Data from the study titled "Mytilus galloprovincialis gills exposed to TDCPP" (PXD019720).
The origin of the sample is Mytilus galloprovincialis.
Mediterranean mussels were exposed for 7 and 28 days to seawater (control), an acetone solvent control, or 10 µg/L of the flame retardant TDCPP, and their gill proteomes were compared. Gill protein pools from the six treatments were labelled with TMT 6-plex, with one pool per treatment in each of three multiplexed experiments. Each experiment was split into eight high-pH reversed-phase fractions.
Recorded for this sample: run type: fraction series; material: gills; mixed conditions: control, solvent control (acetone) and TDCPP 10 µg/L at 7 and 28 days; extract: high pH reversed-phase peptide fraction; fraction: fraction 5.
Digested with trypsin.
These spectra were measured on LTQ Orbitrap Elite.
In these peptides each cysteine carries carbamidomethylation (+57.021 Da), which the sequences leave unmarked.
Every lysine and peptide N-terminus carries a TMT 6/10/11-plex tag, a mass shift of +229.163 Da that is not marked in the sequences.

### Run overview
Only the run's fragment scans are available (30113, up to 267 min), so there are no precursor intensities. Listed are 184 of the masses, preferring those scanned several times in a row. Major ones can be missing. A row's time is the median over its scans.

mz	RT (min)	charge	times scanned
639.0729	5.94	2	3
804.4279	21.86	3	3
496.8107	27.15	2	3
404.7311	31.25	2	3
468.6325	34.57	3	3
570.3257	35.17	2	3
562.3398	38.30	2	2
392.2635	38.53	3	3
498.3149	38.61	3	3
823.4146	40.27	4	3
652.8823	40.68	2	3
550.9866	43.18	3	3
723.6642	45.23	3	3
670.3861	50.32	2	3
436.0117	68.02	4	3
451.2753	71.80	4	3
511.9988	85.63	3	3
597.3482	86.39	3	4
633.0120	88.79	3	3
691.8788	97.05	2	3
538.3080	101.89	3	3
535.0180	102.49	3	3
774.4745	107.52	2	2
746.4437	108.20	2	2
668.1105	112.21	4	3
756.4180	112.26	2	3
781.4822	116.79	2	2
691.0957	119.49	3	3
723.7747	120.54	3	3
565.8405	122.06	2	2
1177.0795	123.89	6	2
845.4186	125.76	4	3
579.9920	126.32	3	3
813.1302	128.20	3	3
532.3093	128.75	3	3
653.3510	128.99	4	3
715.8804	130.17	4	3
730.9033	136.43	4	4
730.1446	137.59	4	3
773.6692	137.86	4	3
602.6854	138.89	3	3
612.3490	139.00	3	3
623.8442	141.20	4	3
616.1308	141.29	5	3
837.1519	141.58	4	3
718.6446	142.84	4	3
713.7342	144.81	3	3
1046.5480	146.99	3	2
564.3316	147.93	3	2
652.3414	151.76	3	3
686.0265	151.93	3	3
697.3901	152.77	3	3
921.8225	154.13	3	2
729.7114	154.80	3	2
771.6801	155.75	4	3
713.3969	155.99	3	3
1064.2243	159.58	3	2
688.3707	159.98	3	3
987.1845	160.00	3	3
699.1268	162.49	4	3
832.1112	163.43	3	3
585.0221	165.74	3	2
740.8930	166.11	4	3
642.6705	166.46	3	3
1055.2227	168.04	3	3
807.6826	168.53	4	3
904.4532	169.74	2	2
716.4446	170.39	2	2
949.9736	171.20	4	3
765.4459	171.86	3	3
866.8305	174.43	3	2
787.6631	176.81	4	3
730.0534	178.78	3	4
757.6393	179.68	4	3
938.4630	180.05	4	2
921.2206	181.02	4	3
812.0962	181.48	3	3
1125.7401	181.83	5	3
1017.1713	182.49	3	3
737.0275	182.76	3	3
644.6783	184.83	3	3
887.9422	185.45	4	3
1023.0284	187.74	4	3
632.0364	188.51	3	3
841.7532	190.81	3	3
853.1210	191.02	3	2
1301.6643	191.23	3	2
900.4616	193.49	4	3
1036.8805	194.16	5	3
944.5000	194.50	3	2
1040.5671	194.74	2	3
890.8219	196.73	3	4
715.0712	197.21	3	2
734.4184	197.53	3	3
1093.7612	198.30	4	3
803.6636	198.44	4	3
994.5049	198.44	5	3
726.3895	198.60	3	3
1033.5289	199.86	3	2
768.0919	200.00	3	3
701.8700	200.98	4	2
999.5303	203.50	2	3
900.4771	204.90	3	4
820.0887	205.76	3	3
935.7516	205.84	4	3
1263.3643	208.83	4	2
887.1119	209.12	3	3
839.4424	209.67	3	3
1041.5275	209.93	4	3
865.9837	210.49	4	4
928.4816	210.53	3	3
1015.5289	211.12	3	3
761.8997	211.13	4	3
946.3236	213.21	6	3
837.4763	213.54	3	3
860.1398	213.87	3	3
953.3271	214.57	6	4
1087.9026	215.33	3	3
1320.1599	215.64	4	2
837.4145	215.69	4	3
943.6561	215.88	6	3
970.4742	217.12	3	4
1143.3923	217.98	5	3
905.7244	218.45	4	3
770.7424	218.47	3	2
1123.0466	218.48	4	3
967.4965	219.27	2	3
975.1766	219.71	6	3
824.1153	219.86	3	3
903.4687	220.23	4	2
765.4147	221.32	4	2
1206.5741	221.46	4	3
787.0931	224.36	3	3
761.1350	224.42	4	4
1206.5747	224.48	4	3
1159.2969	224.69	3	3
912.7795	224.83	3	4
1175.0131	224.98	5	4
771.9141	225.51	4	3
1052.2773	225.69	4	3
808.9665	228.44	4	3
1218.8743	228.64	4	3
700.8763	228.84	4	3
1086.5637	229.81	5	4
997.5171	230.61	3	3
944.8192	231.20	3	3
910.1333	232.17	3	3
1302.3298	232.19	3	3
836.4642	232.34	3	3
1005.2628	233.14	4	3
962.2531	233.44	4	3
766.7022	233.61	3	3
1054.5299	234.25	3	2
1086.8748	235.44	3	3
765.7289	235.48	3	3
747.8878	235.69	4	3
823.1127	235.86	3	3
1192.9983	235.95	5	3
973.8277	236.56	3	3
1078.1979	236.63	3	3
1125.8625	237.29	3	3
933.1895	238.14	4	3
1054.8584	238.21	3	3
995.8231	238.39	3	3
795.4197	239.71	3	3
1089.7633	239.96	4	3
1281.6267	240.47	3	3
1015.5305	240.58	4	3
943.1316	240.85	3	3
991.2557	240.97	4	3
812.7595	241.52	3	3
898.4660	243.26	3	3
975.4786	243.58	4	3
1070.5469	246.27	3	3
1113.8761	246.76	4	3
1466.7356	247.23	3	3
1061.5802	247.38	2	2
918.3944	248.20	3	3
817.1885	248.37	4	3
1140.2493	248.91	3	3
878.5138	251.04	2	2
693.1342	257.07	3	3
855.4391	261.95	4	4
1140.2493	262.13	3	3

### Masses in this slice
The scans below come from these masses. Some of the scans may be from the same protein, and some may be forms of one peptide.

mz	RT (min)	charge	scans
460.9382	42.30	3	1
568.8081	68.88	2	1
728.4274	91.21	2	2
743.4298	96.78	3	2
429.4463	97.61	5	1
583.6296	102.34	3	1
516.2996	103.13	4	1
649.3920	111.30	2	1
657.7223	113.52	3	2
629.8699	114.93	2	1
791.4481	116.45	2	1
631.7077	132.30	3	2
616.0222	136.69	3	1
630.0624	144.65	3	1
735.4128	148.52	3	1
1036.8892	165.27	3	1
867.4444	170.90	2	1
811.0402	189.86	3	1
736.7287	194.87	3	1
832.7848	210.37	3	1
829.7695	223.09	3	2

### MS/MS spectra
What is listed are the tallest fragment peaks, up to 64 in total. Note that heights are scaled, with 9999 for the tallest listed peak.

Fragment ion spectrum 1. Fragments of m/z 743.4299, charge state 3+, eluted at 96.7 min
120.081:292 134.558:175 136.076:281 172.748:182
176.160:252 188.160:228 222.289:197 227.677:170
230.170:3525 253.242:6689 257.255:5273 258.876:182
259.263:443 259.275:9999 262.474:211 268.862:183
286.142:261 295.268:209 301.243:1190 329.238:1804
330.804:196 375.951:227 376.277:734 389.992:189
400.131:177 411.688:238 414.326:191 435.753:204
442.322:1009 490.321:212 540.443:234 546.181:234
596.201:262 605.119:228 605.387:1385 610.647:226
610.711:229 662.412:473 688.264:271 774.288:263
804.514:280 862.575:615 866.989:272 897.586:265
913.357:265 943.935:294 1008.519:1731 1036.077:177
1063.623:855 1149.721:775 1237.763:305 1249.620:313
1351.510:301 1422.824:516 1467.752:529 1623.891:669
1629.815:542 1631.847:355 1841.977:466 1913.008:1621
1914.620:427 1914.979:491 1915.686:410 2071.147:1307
Ranking:
1) VLYGGSSDASTVEKK (99%)
Protein: Uncharacterized protein (MGAL_10B009692, A0A8B6ECT0)
Peak assignments: immonium Y 136.076; cleaved tag 230.170; a1 301.243; b1 329.238; y1 376.277; a2 414.326; b2 442.322; b3 605.387; b4 662.412; y3 862.575; b8 1008.519; y6 1149.721; b11-H2O 1249.620; y9 1422.824; y12 1623.891

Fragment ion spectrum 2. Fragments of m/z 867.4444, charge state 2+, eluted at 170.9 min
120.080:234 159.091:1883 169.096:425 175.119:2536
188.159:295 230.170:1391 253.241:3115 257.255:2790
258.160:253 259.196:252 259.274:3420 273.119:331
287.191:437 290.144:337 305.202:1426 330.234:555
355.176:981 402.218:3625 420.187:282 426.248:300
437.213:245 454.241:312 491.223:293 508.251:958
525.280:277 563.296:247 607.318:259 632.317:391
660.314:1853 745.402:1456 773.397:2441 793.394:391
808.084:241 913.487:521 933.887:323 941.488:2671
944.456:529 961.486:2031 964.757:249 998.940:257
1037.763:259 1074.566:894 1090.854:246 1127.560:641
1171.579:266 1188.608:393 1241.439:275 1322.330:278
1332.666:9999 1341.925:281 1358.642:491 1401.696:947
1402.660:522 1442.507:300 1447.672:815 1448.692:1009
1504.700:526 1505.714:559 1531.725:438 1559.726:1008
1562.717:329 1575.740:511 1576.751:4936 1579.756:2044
Ranking:
1) GN[+0.9840]GSNLPAWVAFDR (99%)
Protein: EF-hand domain-containing family member C2 (MGAL_10B086786, A0A8B6FB46)
Peak assignments: immonium F 120.080; immonium W 159.091; int(PA) 169.096; y1 175.119; cleaved tag 230.170; a1 259.196; y2-NH3 273.119; b1 287.191; y2 290.144; int(PAW) 355.176; b2 402.218; y3-NH3 420.187; y3 437.213; int(PAWV) 454.241; y4-NH3 491.223; y4 508.251; int(PAWVA) 525.280; y5 607.318; a5 632.317; b5 660.314; a6 745.402; b6 773.397; y6 793.394; a8 913.487; b8 941.488; y8-NH3 944.456; y8 961.486; y9 1074.566; b9 1127.560; y10-NH3 1171.579; y10 1188.608; y12 1332.666

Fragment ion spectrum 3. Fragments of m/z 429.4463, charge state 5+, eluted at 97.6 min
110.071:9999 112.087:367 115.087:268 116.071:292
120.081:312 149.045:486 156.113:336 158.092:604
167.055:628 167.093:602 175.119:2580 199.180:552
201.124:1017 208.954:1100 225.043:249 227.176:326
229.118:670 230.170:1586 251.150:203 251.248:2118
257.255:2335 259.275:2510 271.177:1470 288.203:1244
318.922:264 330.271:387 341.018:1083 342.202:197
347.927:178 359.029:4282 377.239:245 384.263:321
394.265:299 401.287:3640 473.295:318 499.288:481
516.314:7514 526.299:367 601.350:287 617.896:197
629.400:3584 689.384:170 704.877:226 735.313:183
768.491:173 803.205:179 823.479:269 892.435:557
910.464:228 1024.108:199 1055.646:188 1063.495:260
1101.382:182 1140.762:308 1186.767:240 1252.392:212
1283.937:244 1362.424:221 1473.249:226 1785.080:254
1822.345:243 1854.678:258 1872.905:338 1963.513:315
Ranking:
1) FREDDKAGHLDLLR (99%)
Protein: Uncharacterized protein (MGAL_10B048713, A0A8B6BMQ0)
Peak assignments: immonium H 110.071; immonium R-NH3 112.087; immonium F 120.081; y1-NH3 158.092; y1 175.119; int(LL-CO) 199.180; int(LD-CO) 201.124; int(LL) 227.176; int(LD) 229.118; cleaved tag 230.170; int(HL) 251.150; y2-NH3 271.177; y2 288.203; int(LDL) 342.202; b1 377.239; y3-NH3 384.263; y3 401.287; int(DK) 473.295; y4-NH3 499.288; y4 516.314; int(DKAG) 601.350; y5 629.400; b8(2+) 689.384; y7 823.479; b5 892.435

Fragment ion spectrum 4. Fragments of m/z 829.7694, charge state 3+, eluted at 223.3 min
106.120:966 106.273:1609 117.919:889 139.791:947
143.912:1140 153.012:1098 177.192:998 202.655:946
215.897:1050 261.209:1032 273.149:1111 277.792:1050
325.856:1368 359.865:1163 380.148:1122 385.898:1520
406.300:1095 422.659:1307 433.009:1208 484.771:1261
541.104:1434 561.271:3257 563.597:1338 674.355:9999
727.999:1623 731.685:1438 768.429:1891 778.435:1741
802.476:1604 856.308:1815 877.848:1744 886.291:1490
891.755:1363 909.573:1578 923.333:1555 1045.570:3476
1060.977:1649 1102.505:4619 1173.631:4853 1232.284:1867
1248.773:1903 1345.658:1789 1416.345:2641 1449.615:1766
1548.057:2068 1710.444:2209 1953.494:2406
Ranking:
1) DTDLPSDELVQGWTNIVLSR (90%)
Protein: Laminin G domain-containing protein (MGAL_10B092396A, A0A8B6CD52)
Peak assignments: b3 561.271; b4 674.355; y7 802.476; y9 1045.570; b8 1102.505; y10 1173.631

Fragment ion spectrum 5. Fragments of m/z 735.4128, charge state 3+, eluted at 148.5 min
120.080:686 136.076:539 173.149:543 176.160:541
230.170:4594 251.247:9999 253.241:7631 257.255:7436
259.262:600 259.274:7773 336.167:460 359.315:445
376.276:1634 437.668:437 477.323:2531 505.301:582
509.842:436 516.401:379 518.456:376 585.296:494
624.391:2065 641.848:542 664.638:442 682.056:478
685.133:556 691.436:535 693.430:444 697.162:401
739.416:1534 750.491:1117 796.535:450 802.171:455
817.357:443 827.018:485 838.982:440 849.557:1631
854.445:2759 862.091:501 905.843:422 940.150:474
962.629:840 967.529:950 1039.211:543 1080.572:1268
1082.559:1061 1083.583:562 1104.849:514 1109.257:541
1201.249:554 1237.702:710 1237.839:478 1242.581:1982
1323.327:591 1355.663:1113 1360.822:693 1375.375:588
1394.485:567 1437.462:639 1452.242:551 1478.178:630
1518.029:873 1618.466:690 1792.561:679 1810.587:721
Ranking:
1) KYVICDLDDFTK (99%)
Protein: EF-hand domain-containing family member C2 (MGAL_10B086786, A0A8B6FB46)
Peak assignments: immonium F 120.080; immonium Y 136.076; cleaved tag 230.170; y1 376.276; y2 477.323; y3 624.391; y4 739.416; b2 750.491; b3 849.557; y5 854.445; y6 967.529; y7 1082.559; b6 1237.702; y8 1242.581; y9 1355.663

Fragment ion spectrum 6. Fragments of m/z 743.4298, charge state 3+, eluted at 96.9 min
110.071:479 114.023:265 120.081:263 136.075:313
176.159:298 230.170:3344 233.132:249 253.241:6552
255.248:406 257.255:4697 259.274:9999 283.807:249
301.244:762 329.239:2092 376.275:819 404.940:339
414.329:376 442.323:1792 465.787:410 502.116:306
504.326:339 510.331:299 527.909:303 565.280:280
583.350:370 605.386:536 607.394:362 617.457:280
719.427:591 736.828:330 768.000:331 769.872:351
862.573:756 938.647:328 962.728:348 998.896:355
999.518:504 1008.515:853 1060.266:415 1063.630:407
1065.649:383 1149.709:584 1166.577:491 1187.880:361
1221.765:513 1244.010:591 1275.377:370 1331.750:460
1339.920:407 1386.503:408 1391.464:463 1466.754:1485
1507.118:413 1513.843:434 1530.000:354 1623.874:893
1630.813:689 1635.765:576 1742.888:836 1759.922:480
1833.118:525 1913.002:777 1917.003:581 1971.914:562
Same precursor as scan 1 and at about the same time. Shared peaks include scan 1's b1, b2, b3, b8, y1, y3, y6 and y12.
Ranking:
1) VLYGGSSDASTVEKK (99%)
Protein: Uncharacterized protein (MGAL_10B009692, A0A8B6ECT0)
Peak assignments: immonium Y 136.075; cleaved tag 230.170; a1 301.244; b1 329.239; y1 376.275; a2 414.329; b2 442.323; b3 605.386; b5 719.427; y3 862.573; b8 1008.515; y6 1149.709; b10 1166.577; y12 1623.874

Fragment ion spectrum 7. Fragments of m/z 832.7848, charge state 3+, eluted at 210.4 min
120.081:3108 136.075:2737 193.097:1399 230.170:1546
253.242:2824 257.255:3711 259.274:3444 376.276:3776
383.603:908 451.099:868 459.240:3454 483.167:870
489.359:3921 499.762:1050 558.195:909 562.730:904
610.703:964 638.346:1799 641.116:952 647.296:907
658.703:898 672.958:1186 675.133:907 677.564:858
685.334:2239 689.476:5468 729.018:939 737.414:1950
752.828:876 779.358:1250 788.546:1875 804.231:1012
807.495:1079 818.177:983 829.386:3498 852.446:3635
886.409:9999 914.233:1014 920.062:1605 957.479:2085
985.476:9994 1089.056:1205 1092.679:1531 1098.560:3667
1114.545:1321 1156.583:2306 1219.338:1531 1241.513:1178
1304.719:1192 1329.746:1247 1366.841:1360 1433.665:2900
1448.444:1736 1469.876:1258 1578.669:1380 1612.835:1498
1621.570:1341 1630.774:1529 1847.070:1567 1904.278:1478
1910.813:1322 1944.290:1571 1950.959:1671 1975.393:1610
Ranking:
1) NDPEGSGVLGYDQFVSLLK (99%)
Protein: EF-hand domain-containing family member C2 (MGAL_10B086786, A0A8B6FB46)
Peak assignments: immonium F 120.081; immonium Y 136.075; cleaved tag 230.170; y1 376.276; b2 459.240; y2 489.359; b4 685.334; y4 689.476; y5 788.546; b6 829.386; b7 886.409; a8 957.479; b8 985.476; b9 1098.560; b12 1433.665

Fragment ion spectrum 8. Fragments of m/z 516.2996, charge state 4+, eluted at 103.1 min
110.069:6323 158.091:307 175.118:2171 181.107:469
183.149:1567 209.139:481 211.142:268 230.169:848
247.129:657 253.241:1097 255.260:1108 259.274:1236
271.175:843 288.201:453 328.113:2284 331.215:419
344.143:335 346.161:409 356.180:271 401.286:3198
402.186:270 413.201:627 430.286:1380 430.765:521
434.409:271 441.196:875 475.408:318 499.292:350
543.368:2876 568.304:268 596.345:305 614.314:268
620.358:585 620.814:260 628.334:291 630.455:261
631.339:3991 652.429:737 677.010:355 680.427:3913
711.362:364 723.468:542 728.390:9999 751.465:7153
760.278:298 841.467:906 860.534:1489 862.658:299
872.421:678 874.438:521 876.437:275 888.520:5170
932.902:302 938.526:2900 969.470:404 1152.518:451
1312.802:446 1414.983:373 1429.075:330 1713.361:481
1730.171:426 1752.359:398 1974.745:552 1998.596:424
Ranking:
1) TVLHAHHVPLPDDLLR (99%)
Protein: EF-hand domain-containing family member C2 (MGAL_10B086786, A0A8B6FB46)
Peak assignments: immonium H 110.069; y1-NH3 158.091; y1 175.118; int(PL-CO) 183.149; int(PL) 211.142; cleaved tag 230.169; y2-NH3 271.175; y2 288.201; int(PDD) 328.113; b1 331.215; int(DDL) 344.143; int(HAH) 346.161; y3 401.286; b2 430.286; int(LPDD) 441.196; b3 543.368; y5-NH3 614.314; y5 631.339; a4 652.429; b4 680.427; y6-NH3 711.362; a5 723.468; y6 728.390; b5 751.465; y7 841.467; b6 888.520; y8 938.526

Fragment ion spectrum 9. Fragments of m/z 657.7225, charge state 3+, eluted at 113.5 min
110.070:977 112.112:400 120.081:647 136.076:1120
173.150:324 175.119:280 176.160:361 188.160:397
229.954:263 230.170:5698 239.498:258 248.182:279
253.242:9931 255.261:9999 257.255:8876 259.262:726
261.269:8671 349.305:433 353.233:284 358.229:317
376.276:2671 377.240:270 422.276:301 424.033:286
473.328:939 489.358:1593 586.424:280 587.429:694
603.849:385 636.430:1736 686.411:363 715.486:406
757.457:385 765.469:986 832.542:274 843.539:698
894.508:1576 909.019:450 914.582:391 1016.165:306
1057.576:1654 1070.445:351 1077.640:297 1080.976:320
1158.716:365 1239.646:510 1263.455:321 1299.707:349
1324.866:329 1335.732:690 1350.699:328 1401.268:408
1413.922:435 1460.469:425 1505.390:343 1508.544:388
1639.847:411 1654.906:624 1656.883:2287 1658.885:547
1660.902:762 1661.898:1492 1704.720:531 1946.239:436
Ranking:
1) KQQAYEEFLK (99%)
Protein: Meiosis-specific nuclear structural protein 1 (MGAL_10B002829, A0A8B6FQY4)
Peak assignments: immonium F 120.081; immonium Y 136.076; cleaved tag 230.170; y1 376.276; b3(2+) 422.276; y2 489.358; b1 587.429; b6(2+) 603.849; y3 636.430; b2 715.486; y4 765.469; b3 843.539; y5 894.508; b4 914.582; y6 1057.576; b5 1077.640; y8-NH3 1239.646; b7 1335.732

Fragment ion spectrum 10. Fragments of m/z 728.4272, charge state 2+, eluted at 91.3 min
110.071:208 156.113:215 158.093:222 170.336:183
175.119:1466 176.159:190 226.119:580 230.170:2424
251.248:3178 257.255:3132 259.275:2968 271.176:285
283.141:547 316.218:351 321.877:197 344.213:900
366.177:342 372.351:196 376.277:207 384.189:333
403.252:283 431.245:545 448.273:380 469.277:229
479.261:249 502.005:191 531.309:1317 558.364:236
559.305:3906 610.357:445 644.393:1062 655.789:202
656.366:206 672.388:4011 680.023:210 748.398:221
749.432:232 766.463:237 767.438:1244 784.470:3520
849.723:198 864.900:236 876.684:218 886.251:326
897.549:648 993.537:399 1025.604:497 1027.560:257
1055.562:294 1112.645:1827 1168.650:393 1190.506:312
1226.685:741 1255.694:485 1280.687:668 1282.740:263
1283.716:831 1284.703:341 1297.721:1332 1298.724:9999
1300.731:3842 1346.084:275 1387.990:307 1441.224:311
Ranking:
1) NSQIPQGTLIR (99%)
Protein: EF-hand domain-containing family member C2 (MGAL_10B086786, A0A8B6FB46)
Peak assignments: y1-NH3 158.093; y1 175.119; cleaved tag 230.170; y2-NH3 271.176; int(PQG) 283.141; a1 316.218; b1 344.213; int(PQGT) 384.189; a2 403.252; b2 431.245; a3 531.309; b3 559.305; int(PQGTLI) 610.357; a4 644.393; b4 672.388; y7-H2O 766.463; y7-NH3 767.438; y7 784.470; y8 897.549; y9 1025.604; b8 1055.562; y10 1112.645; b9 1168.650

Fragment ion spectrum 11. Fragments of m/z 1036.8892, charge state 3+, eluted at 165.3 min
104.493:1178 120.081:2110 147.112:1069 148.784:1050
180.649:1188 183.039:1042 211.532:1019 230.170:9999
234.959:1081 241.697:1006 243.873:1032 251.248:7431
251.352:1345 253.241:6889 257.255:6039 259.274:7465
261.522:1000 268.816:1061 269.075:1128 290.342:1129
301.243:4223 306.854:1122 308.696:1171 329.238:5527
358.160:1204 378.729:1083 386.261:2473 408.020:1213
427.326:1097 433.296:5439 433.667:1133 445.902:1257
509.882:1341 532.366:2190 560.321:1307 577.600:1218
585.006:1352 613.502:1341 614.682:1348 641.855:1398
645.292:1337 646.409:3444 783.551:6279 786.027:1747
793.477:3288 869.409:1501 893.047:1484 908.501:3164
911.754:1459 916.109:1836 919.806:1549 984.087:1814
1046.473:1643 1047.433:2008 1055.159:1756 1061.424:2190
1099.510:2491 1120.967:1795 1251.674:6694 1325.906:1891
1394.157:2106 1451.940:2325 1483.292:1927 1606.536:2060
Ranking:
1) VPKPPPNDDEFYTIEDFNVGK (90%)
Protein: EF-hand domain-containing family member C2 (MGAL_10B086786, A0A8B6FB46)
Peak assignments: immonium F 120.081; cleaved tag 230.170; a1 301.243; b1 329.238; int(IED) 358.160; y2 433.296; y3 532.366; y4 646.409; b3 783.551; y5 793.477; y6 908.501; y9 1251.674

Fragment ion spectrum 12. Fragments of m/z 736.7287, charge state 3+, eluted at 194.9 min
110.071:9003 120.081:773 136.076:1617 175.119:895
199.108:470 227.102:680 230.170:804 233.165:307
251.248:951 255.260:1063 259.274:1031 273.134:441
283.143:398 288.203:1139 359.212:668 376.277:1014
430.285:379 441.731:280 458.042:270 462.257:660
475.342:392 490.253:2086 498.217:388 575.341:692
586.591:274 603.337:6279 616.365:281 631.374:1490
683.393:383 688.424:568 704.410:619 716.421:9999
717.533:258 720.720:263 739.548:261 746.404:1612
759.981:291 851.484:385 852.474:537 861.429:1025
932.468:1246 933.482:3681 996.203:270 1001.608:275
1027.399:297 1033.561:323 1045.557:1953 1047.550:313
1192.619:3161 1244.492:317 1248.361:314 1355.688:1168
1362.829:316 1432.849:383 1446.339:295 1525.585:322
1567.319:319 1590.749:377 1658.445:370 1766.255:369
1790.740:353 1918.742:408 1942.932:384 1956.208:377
Ranking:
1) EMILHYFLADDTIEIR (90%)
Protein: EF-hand domain-containing family member C2 (MGAL_10B086786, A0A8B6FB46)
Peak assignments: immonium H 110.071; immonium F 120.081; immonium Y 136.076; y1 175.119; cleaved tag 230.170; y2 288.203; b1 359.212; a2 462.257; b2 490.253; a3 575.341; b3 603.337; y5 631.374; a4 688.424; b4 716.421; y6 746.404; y7 861.429; y8 932.468; y9 1045.557; y10 1192.619; y11 1355.688

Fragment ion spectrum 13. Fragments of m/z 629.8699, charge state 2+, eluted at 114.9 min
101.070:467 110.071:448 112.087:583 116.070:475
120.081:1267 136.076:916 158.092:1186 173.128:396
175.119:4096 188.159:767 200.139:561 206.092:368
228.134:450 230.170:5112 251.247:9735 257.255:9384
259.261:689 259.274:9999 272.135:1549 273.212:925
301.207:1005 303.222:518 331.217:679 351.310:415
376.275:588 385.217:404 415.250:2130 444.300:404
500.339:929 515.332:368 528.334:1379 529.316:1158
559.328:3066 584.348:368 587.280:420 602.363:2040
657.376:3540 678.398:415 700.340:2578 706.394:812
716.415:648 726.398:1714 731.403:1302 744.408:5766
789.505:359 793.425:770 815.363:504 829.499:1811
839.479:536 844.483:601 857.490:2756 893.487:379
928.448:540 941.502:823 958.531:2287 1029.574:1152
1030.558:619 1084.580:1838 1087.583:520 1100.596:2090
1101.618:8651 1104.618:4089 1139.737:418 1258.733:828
Ranking:
1) ANIESIINR (99%)
Protein: EF-hand domain-containing family member C2 (MGAL_10B086786, A0A8B6FB46)
Peak assignments: immonium R-NH3 112.087; y1-NH3 158.092; y1 175.119; cleaved tag 230.170; y2-NH3 272.135; a1 273.212; b1 301.207; y3-NH3 385.217; b2 415.250; a3 500.339; y4 515.332; b3 528.334; y5-H2O 584.348; y5 602.363; b4 657.376; a5 716.415; b5-H2O 726.398; y6 731.403; b5 744.408; a6 829.499; b6-H2O 839.479; y7 844.483; b6 857.490; y8-NH3 941.502; y8 958.531; precursor 1258.733
Probably co-isolated: TIDFSQYR (2+, m/z 629.84): b2 444.300; b3 559.328; y5 700.340; b4 706.394; b5 793.425; y6 815.363; y7 928.448

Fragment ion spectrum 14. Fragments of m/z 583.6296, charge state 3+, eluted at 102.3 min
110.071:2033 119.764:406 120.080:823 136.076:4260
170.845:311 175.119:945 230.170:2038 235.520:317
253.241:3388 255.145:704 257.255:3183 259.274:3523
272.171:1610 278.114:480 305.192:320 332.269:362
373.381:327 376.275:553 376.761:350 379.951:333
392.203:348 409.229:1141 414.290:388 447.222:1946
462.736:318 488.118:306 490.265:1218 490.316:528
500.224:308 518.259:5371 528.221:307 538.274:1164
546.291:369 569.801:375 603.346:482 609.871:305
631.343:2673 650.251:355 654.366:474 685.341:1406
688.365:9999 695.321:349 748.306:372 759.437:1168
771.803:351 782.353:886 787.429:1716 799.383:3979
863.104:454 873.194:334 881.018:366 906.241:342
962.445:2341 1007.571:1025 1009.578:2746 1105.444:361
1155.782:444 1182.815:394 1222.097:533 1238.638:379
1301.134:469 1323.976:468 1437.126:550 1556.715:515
Ranking:
1) CGALGVYNFEHPR (99%)
Protein: Laminin G domain-containing protein (MGAL_10B092396A, A0A8B6CD52)
Peak assignments: immonium H 110.071; immonium F 120.080; immonium Y 136.076; y1 175.119; cleaved tag 230.170; y2-NH3 255.145; y2 272.171; int(YN) 278.114; y3-NH3 392.203; y3 409.229; b2 447.222; a3 490.265; b3 518.259; int(NFEH) 528.221; y4 538.274; a4 603.346; b4 631.343; y5 685.341; b5 688.365; a6 759.437; y6-NH3 782.353; b6 787.429; y6 799.383; y7 962.445

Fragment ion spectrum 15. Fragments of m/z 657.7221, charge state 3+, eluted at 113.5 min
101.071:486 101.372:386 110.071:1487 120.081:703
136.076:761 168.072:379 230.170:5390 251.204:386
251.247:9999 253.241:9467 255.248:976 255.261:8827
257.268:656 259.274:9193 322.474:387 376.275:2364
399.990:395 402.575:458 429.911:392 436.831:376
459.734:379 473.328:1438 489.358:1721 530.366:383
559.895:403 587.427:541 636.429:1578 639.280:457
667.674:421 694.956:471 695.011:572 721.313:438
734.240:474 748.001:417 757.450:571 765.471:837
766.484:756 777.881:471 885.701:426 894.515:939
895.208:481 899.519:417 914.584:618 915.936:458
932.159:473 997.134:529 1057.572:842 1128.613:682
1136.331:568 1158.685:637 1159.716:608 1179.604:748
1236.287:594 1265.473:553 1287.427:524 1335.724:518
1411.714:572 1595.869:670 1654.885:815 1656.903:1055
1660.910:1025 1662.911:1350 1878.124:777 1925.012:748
The same precursor as scan 9 and at about the same time. Shared peaks include scan 9's b4, b7, y1, y2, y3, y4, y5 and y6.
Ranking:
1) KQQAYEEFLK (99%)
Protein: Meiosis-specific nuclear structural protein 1 (MGAL_10B002829, A0A8B6FQY4)
Peak assignments: immonium Q 101.071; immonium F 120.081; immonium Y 136.076; cleaved tag 230.170; y1 376.275; y2 489.358; b1 587.427; y3 636.429; y4 765.471; y5 894.515; b4 914.584; y6 1057.572; y7 1128.613; b7 1335.724; b9 1595.869

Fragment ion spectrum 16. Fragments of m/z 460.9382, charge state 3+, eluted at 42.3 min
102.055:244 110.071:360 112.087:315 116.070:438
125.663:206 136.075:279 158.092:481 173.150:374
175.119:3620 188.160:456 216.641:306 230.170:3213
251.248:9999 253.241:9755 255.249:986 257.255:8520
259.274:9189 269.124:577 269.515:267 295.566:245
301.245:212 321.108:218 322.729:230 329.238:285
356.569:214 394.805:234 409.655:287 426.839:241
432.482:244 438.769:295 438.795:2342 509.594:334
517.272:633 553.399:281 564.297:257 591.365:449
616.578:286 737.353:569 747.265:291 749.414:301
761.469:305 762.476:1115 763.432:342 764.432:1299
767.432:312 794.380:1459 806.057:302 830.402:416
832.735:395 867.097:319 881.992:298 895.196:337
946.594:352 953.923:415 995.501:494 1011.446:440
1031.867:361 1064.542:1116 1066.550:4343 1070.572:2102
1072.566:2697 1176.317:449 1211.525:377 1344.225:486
Ranking:
1) KGGYGGVER (70%)
Protein: EF-hand domain-containing family member C2 (MGAL_10B086786, A0A8B6FB46), if the peptide is right
Peak assignments: immonium E 102.055; immonium R-NH3 112.087; immonium Y 136.075; y1-NH3 158.092; y1 175.119; cleaved tag 230.170; b2(2+) 322.729; y5 517.272; y7 737.353; y8 794.380

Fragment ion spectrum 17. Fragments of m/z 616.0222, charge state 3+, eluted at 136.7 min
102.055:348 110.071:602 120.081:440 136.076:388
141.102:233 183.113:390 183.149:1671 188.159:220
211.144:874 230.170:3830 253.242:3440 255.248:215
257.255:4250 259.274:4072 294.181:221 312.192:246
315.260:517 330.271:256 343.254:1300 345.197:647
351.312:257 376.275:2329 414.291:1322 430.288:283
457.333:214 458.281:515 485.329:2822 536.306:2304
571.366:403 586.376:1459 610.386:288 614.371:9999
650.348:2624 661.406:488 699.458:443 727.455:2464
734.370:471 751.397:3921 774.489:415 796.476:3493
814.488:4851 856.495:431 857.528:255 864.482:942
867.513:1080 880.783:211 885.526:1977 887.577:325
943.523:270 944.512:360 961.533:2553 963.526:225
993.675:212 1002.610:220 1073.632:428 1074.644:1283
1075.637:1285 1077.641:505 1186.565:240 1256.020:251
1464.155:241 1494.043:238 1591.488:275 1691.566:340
Ranking: not identified

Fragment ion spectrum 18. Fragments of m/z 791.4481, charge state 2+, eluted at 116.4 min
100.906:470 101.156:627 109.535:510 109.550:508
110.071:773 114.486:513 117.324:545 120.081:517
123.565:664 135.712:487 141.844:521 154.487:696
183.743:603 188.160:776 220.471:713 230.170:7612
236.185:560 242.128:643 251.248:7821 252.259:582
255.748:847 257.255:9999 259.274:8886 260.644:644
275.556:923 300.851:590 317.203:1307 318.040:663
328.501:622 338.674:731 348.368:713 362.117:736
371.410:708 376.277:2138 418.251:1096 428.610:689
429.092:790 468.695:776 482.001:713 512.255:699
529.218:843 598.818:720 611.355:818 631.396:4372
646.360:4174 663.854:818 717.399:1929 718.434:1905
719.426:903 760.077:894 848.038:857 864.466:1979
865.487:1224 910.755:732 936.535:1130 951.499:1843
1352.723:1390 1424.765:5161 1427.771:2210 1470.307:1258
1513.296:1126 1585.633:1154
Ranking:
1) STLDAFSPGTK (99%)
Protein: Uncharacterized protein (MGAL_10B048713, A0A8B6BMQ0)
Peak assignments: immonium F 120.081; cleaved tag 230.170; b1 317.203; y1 376.277; b2 418.251; y4 631.396; b4 646.360; b5 717.399; y5 718.434; b6 864.466; y7 936.535; b7 951.499

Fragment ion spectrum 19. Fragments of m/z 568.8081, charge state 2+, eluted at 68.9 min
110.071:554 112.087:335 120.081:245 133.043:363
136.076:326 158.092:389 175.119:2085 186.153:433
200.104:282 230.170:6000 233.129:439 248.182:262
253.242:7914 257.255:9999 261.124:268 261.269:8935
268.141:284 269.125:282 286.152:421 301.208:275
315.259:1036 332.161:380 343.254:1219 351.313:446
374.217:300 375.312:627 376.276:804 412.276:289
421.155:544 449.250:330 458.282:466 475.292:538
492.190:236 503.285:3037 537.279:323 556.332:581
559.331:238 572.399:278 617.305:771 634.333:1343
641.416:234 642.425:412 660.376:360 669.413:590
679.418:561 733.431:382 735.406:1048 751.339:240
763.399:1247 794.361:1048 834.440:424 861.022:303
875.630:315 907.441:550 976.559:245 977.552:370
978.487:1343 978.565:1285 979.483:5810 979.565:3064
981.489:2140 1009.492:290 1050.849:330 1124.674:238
Ranking:
1) LCPYAQR (99%)
Protein: Glutathione S-transferase omega (MGAL_10B008950, A0A8B6CNZ9)
Peak assignments: immonium R-NH3 112.087; immonium C(cam) 133.043; immonium Y 136.076; y1-NH3 158.092; y1 175.119; cleaved tag 230.170; y2-NH3 286.152; a1 315.259; b1 343.254; y3 374.217; a2 475.292; b2 503.285; y4 537.279; y5-NH3 617.305; y5 634.333; a4 735.406; b4 763.399; y6 794.361; b5 834.440

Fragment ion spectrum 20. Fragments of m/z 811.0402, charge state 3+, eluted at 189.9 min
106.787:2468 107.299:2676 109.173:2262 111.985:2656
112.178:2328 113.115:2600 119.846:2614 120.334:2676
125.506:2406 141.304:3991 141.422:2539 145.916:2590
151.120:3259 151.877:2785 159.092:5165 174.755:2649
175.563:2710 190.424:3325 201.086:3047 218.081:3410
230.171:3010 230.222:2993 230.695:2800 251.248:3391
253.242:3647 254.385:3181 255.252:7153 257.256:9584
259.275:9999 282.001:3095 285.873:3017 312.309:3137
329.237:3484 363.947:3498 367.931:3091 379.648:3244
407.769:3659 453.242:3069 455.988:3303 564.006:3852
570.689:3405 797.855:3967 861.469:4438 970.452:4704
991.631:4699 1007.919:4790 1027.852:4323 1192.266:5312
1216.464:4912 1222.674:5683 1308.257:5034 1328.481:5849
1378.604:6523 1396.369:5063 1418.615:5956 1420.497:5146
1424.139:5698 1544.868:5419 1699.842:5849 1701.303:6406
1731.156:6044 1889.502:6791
Ranking: unidentified

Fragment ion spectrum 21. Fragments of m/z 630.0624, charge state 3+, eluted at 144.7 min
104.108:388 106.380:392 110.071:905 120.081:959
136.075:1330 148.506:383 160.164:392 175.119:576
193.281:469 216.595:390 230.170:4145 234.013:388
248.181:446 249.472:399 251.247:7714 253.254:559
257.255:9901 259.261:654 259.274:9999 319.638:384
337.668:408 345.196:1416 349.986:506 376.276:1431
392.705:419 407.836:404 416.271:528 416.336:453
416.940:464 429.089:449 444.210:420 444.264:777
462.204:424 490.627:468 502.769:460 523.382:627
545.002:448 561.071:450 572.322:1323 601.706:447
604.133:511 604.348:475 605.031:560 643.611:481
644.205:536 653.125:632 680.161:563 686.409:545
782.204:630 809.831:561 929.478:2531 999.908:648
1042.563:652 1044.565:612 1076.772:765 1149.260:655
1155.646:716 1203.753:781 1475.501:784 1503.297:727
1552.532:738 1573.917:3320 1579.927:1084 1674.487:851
Ranking:
1) DVQLEDILKK (90%)
Protein: ATP-binding cassette, subfamily D (ALD), member 3 (MGAL_10B049495, A0A8B6FRN5)
Peak assignments: cleaved tag 230.170; b1 345.196; y1 376.276; a2 416.271; b2 444.264; b3 572.322; b6 929.478; b7 1042.563; b8 1155.646

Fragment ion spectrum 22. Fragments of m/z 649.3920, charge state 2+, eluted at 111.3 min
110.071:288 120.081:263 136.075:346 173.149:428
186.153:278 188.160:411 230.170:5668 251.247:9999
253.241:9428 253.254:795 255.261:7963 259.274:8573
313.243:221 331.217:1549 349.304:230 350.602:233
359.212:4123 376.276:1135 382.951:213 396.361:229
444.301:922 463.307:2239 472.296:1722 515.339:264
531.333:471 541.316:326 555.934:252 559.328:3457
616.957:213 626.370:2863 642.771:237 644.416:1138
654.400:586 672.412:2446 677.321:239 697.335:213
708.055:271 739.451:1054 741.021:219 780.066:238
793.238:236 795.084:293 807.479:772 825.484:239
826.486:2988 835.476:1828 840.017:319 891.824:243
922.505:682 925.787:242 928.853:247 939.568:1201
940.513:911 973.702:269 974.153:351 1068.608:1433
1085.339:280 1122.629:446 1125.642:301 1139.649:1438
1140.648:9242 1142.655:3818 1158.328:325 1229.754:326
Ranking:
1) EISLYSK (98%)
Protein: EF-hand domain-containing family member C2 (MGAL_10B086786, A0A8B6FB46)
Peak assignments: immonium Y 136.075; cleaved tag 230.170; a1 331.217; b1 359.212; y1 376.276; a2 444.301; y2 463.307; b2 472.296; a3 531.333; b3-H2O 541.316; b3 559.328; y3 626.370; a4 644.416; b4-H2O 654.400; b4 672.412; y4 739.451; a5 807.479; y5 826.486; b5 835.476; b6 922.505; y6 939.568

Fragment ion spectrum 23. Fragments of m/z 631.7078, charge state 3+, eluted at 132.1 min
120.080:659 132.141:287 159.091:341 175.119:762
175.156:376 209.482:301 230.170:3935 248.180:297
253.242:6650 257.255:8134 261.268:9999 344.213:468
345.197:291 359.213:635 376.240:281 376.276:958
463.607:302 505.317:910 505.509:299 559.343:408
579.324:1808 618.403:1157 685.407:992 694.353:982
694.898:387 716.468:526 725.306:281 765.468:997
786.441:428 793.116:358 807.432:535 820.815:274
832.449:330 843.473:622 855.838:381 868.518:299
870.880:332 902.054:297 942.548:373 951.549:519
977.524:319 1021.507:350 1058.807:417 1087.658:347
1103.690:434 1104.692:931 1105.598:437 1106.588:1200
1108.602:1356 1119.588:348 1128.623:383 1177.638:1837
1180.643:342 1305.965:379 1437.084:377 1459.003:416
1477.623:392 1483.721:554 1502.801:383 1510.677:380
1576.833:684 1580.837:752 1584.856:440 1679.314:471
Ranking:
1) EKPEWFLEK (90%)
Protein: Glutathione S-transferase omega (MGAL_10B008950, A0A8B6CNZ9)
Peak assignments: immonium F 120.080; immonium W 159.091; cleaved tag 230.170; b1 359.213; y1 376.276; y2 505.317; y3 618.403; b7(2+) 694.898; b2 716.468; y4 765.468; b4 942.548; y5 951.549; y7 1177.638

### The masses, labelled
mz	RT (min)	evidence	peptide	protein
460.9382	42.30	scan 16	KGGYGGVER (uncertain)	EF-hand domain-containing family member C2 (A0A8B6FB46), if the peptide is right
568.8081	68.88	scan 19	LCPYAQR	Glutathione S-transferase omega (A0A8B6CNZ9)
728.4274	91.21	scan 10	NSQIPQGTLIR	EF-hand domain-containing family member C2 (A0A8B6FB46)
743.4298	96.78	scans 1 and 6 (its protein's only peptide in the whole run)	VLYGGSSDASTVEKK	Uncharacterized protein (A0A8B6ECT0) (rests on one peptide)
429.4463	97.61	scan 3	FREDDKAGHLDLLR	Uncharacterized protein (A0A8B6BMQ0)
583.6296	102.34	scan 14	CGALGVYNFEHPR	Laminin G domain-containing protein (A0A8B6CD52)
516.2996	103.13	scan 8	TVLHAHHVPLPDDLLR	EF-hand domain-containing family member C2 (A0A8B6FB46)
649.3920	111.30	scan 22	EISLYSK	EF-hand domain-containing family member C2 (A0A8B6FB46)
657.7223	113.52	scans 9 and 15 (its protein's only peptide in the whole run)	KQQAYEEFLK	Meiosis-specific nuclear structural protein 1 (A0A8B6FQY4) (rests on one peptide)
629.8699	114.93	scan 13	ANIESIINR	EF-hand domain-containing family member C2 (A0A8B6FB46)
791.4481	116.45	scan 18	STLDAFSPGTK	Uncharacterized protein (A0A8B6BMQ0)
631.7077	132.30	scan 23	EKPEWFLEK	Glutathione S-transferase omega (A0A8B6CNZ9)
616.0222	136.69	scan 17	not assigned	-
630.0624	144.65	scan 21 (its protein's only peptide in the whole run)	DVQLEDILKK	ATP-binding cassette, subfamily D (ALD), member 3 (A0A8B6FRN5) (rests on one peptide)
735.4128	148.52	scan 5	KYVICDLDDFTK	EF-hand domain-containing family member C2 (A0A8B6FB46)
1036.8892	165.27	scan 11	VPKPPPNDDEFYTIEDFNVGK	EF-hand domain-containing family member C2 (A0A8B6FB46)
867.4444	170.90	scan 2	GN[+0.9840]GSNLPAWVAFDR	EF-hand domain-containing family member C2 (A0A8B6FB46)
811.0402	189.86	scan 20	not assigned	-
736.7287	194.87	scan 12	EMILHYFLADDTIEIR	EF-hand domain-containing family member C2 (A0A8B6FB46)
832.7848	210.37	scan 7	NDPEGSGVLGYDQFVSLLK	EF-hand domain-containing family member C2 (A0A8B6FB46)
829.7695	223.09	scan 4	DTDLPSDELVQGWTNIVLSR	Laminin G domain-containing protein (A0A8B6CD52)

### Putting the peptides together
- Scans 2, 5, 7, 8, 10, 11, 12, 13 and 22: 9 peptides of EF-hand domain-containing family member C2 (MGAL_10B086786, A0A8B6FB46). These scans cover residues 75-88, 134-144, 148-175, 260-275, 359-370, 552-560, 579-597 and 670-685 of its 757 residues. Scan 16 may belong here too.
- Scans 3 and 18: 2 peptides of Uncharacterized protein (MGAL_10B048713, A0A8B6BMQ0). These scans cover residues 808-818 and 878-891 of its 1234 residues.
- Scans 4 and 14: 2 peptides of Laminin G domain-containing protein (MGAL_10B092396A, A0A8B6CD52). These scans cover residues 163-182 and 331-343 of its 352 residues.
- Scans 19 and 23: 2 peptides of Glutathione S-transferase omega (MGAL_10B008950, A0A8B6CNZ9). These scans cover residues 27-33 and 54-62 of its 239 residues.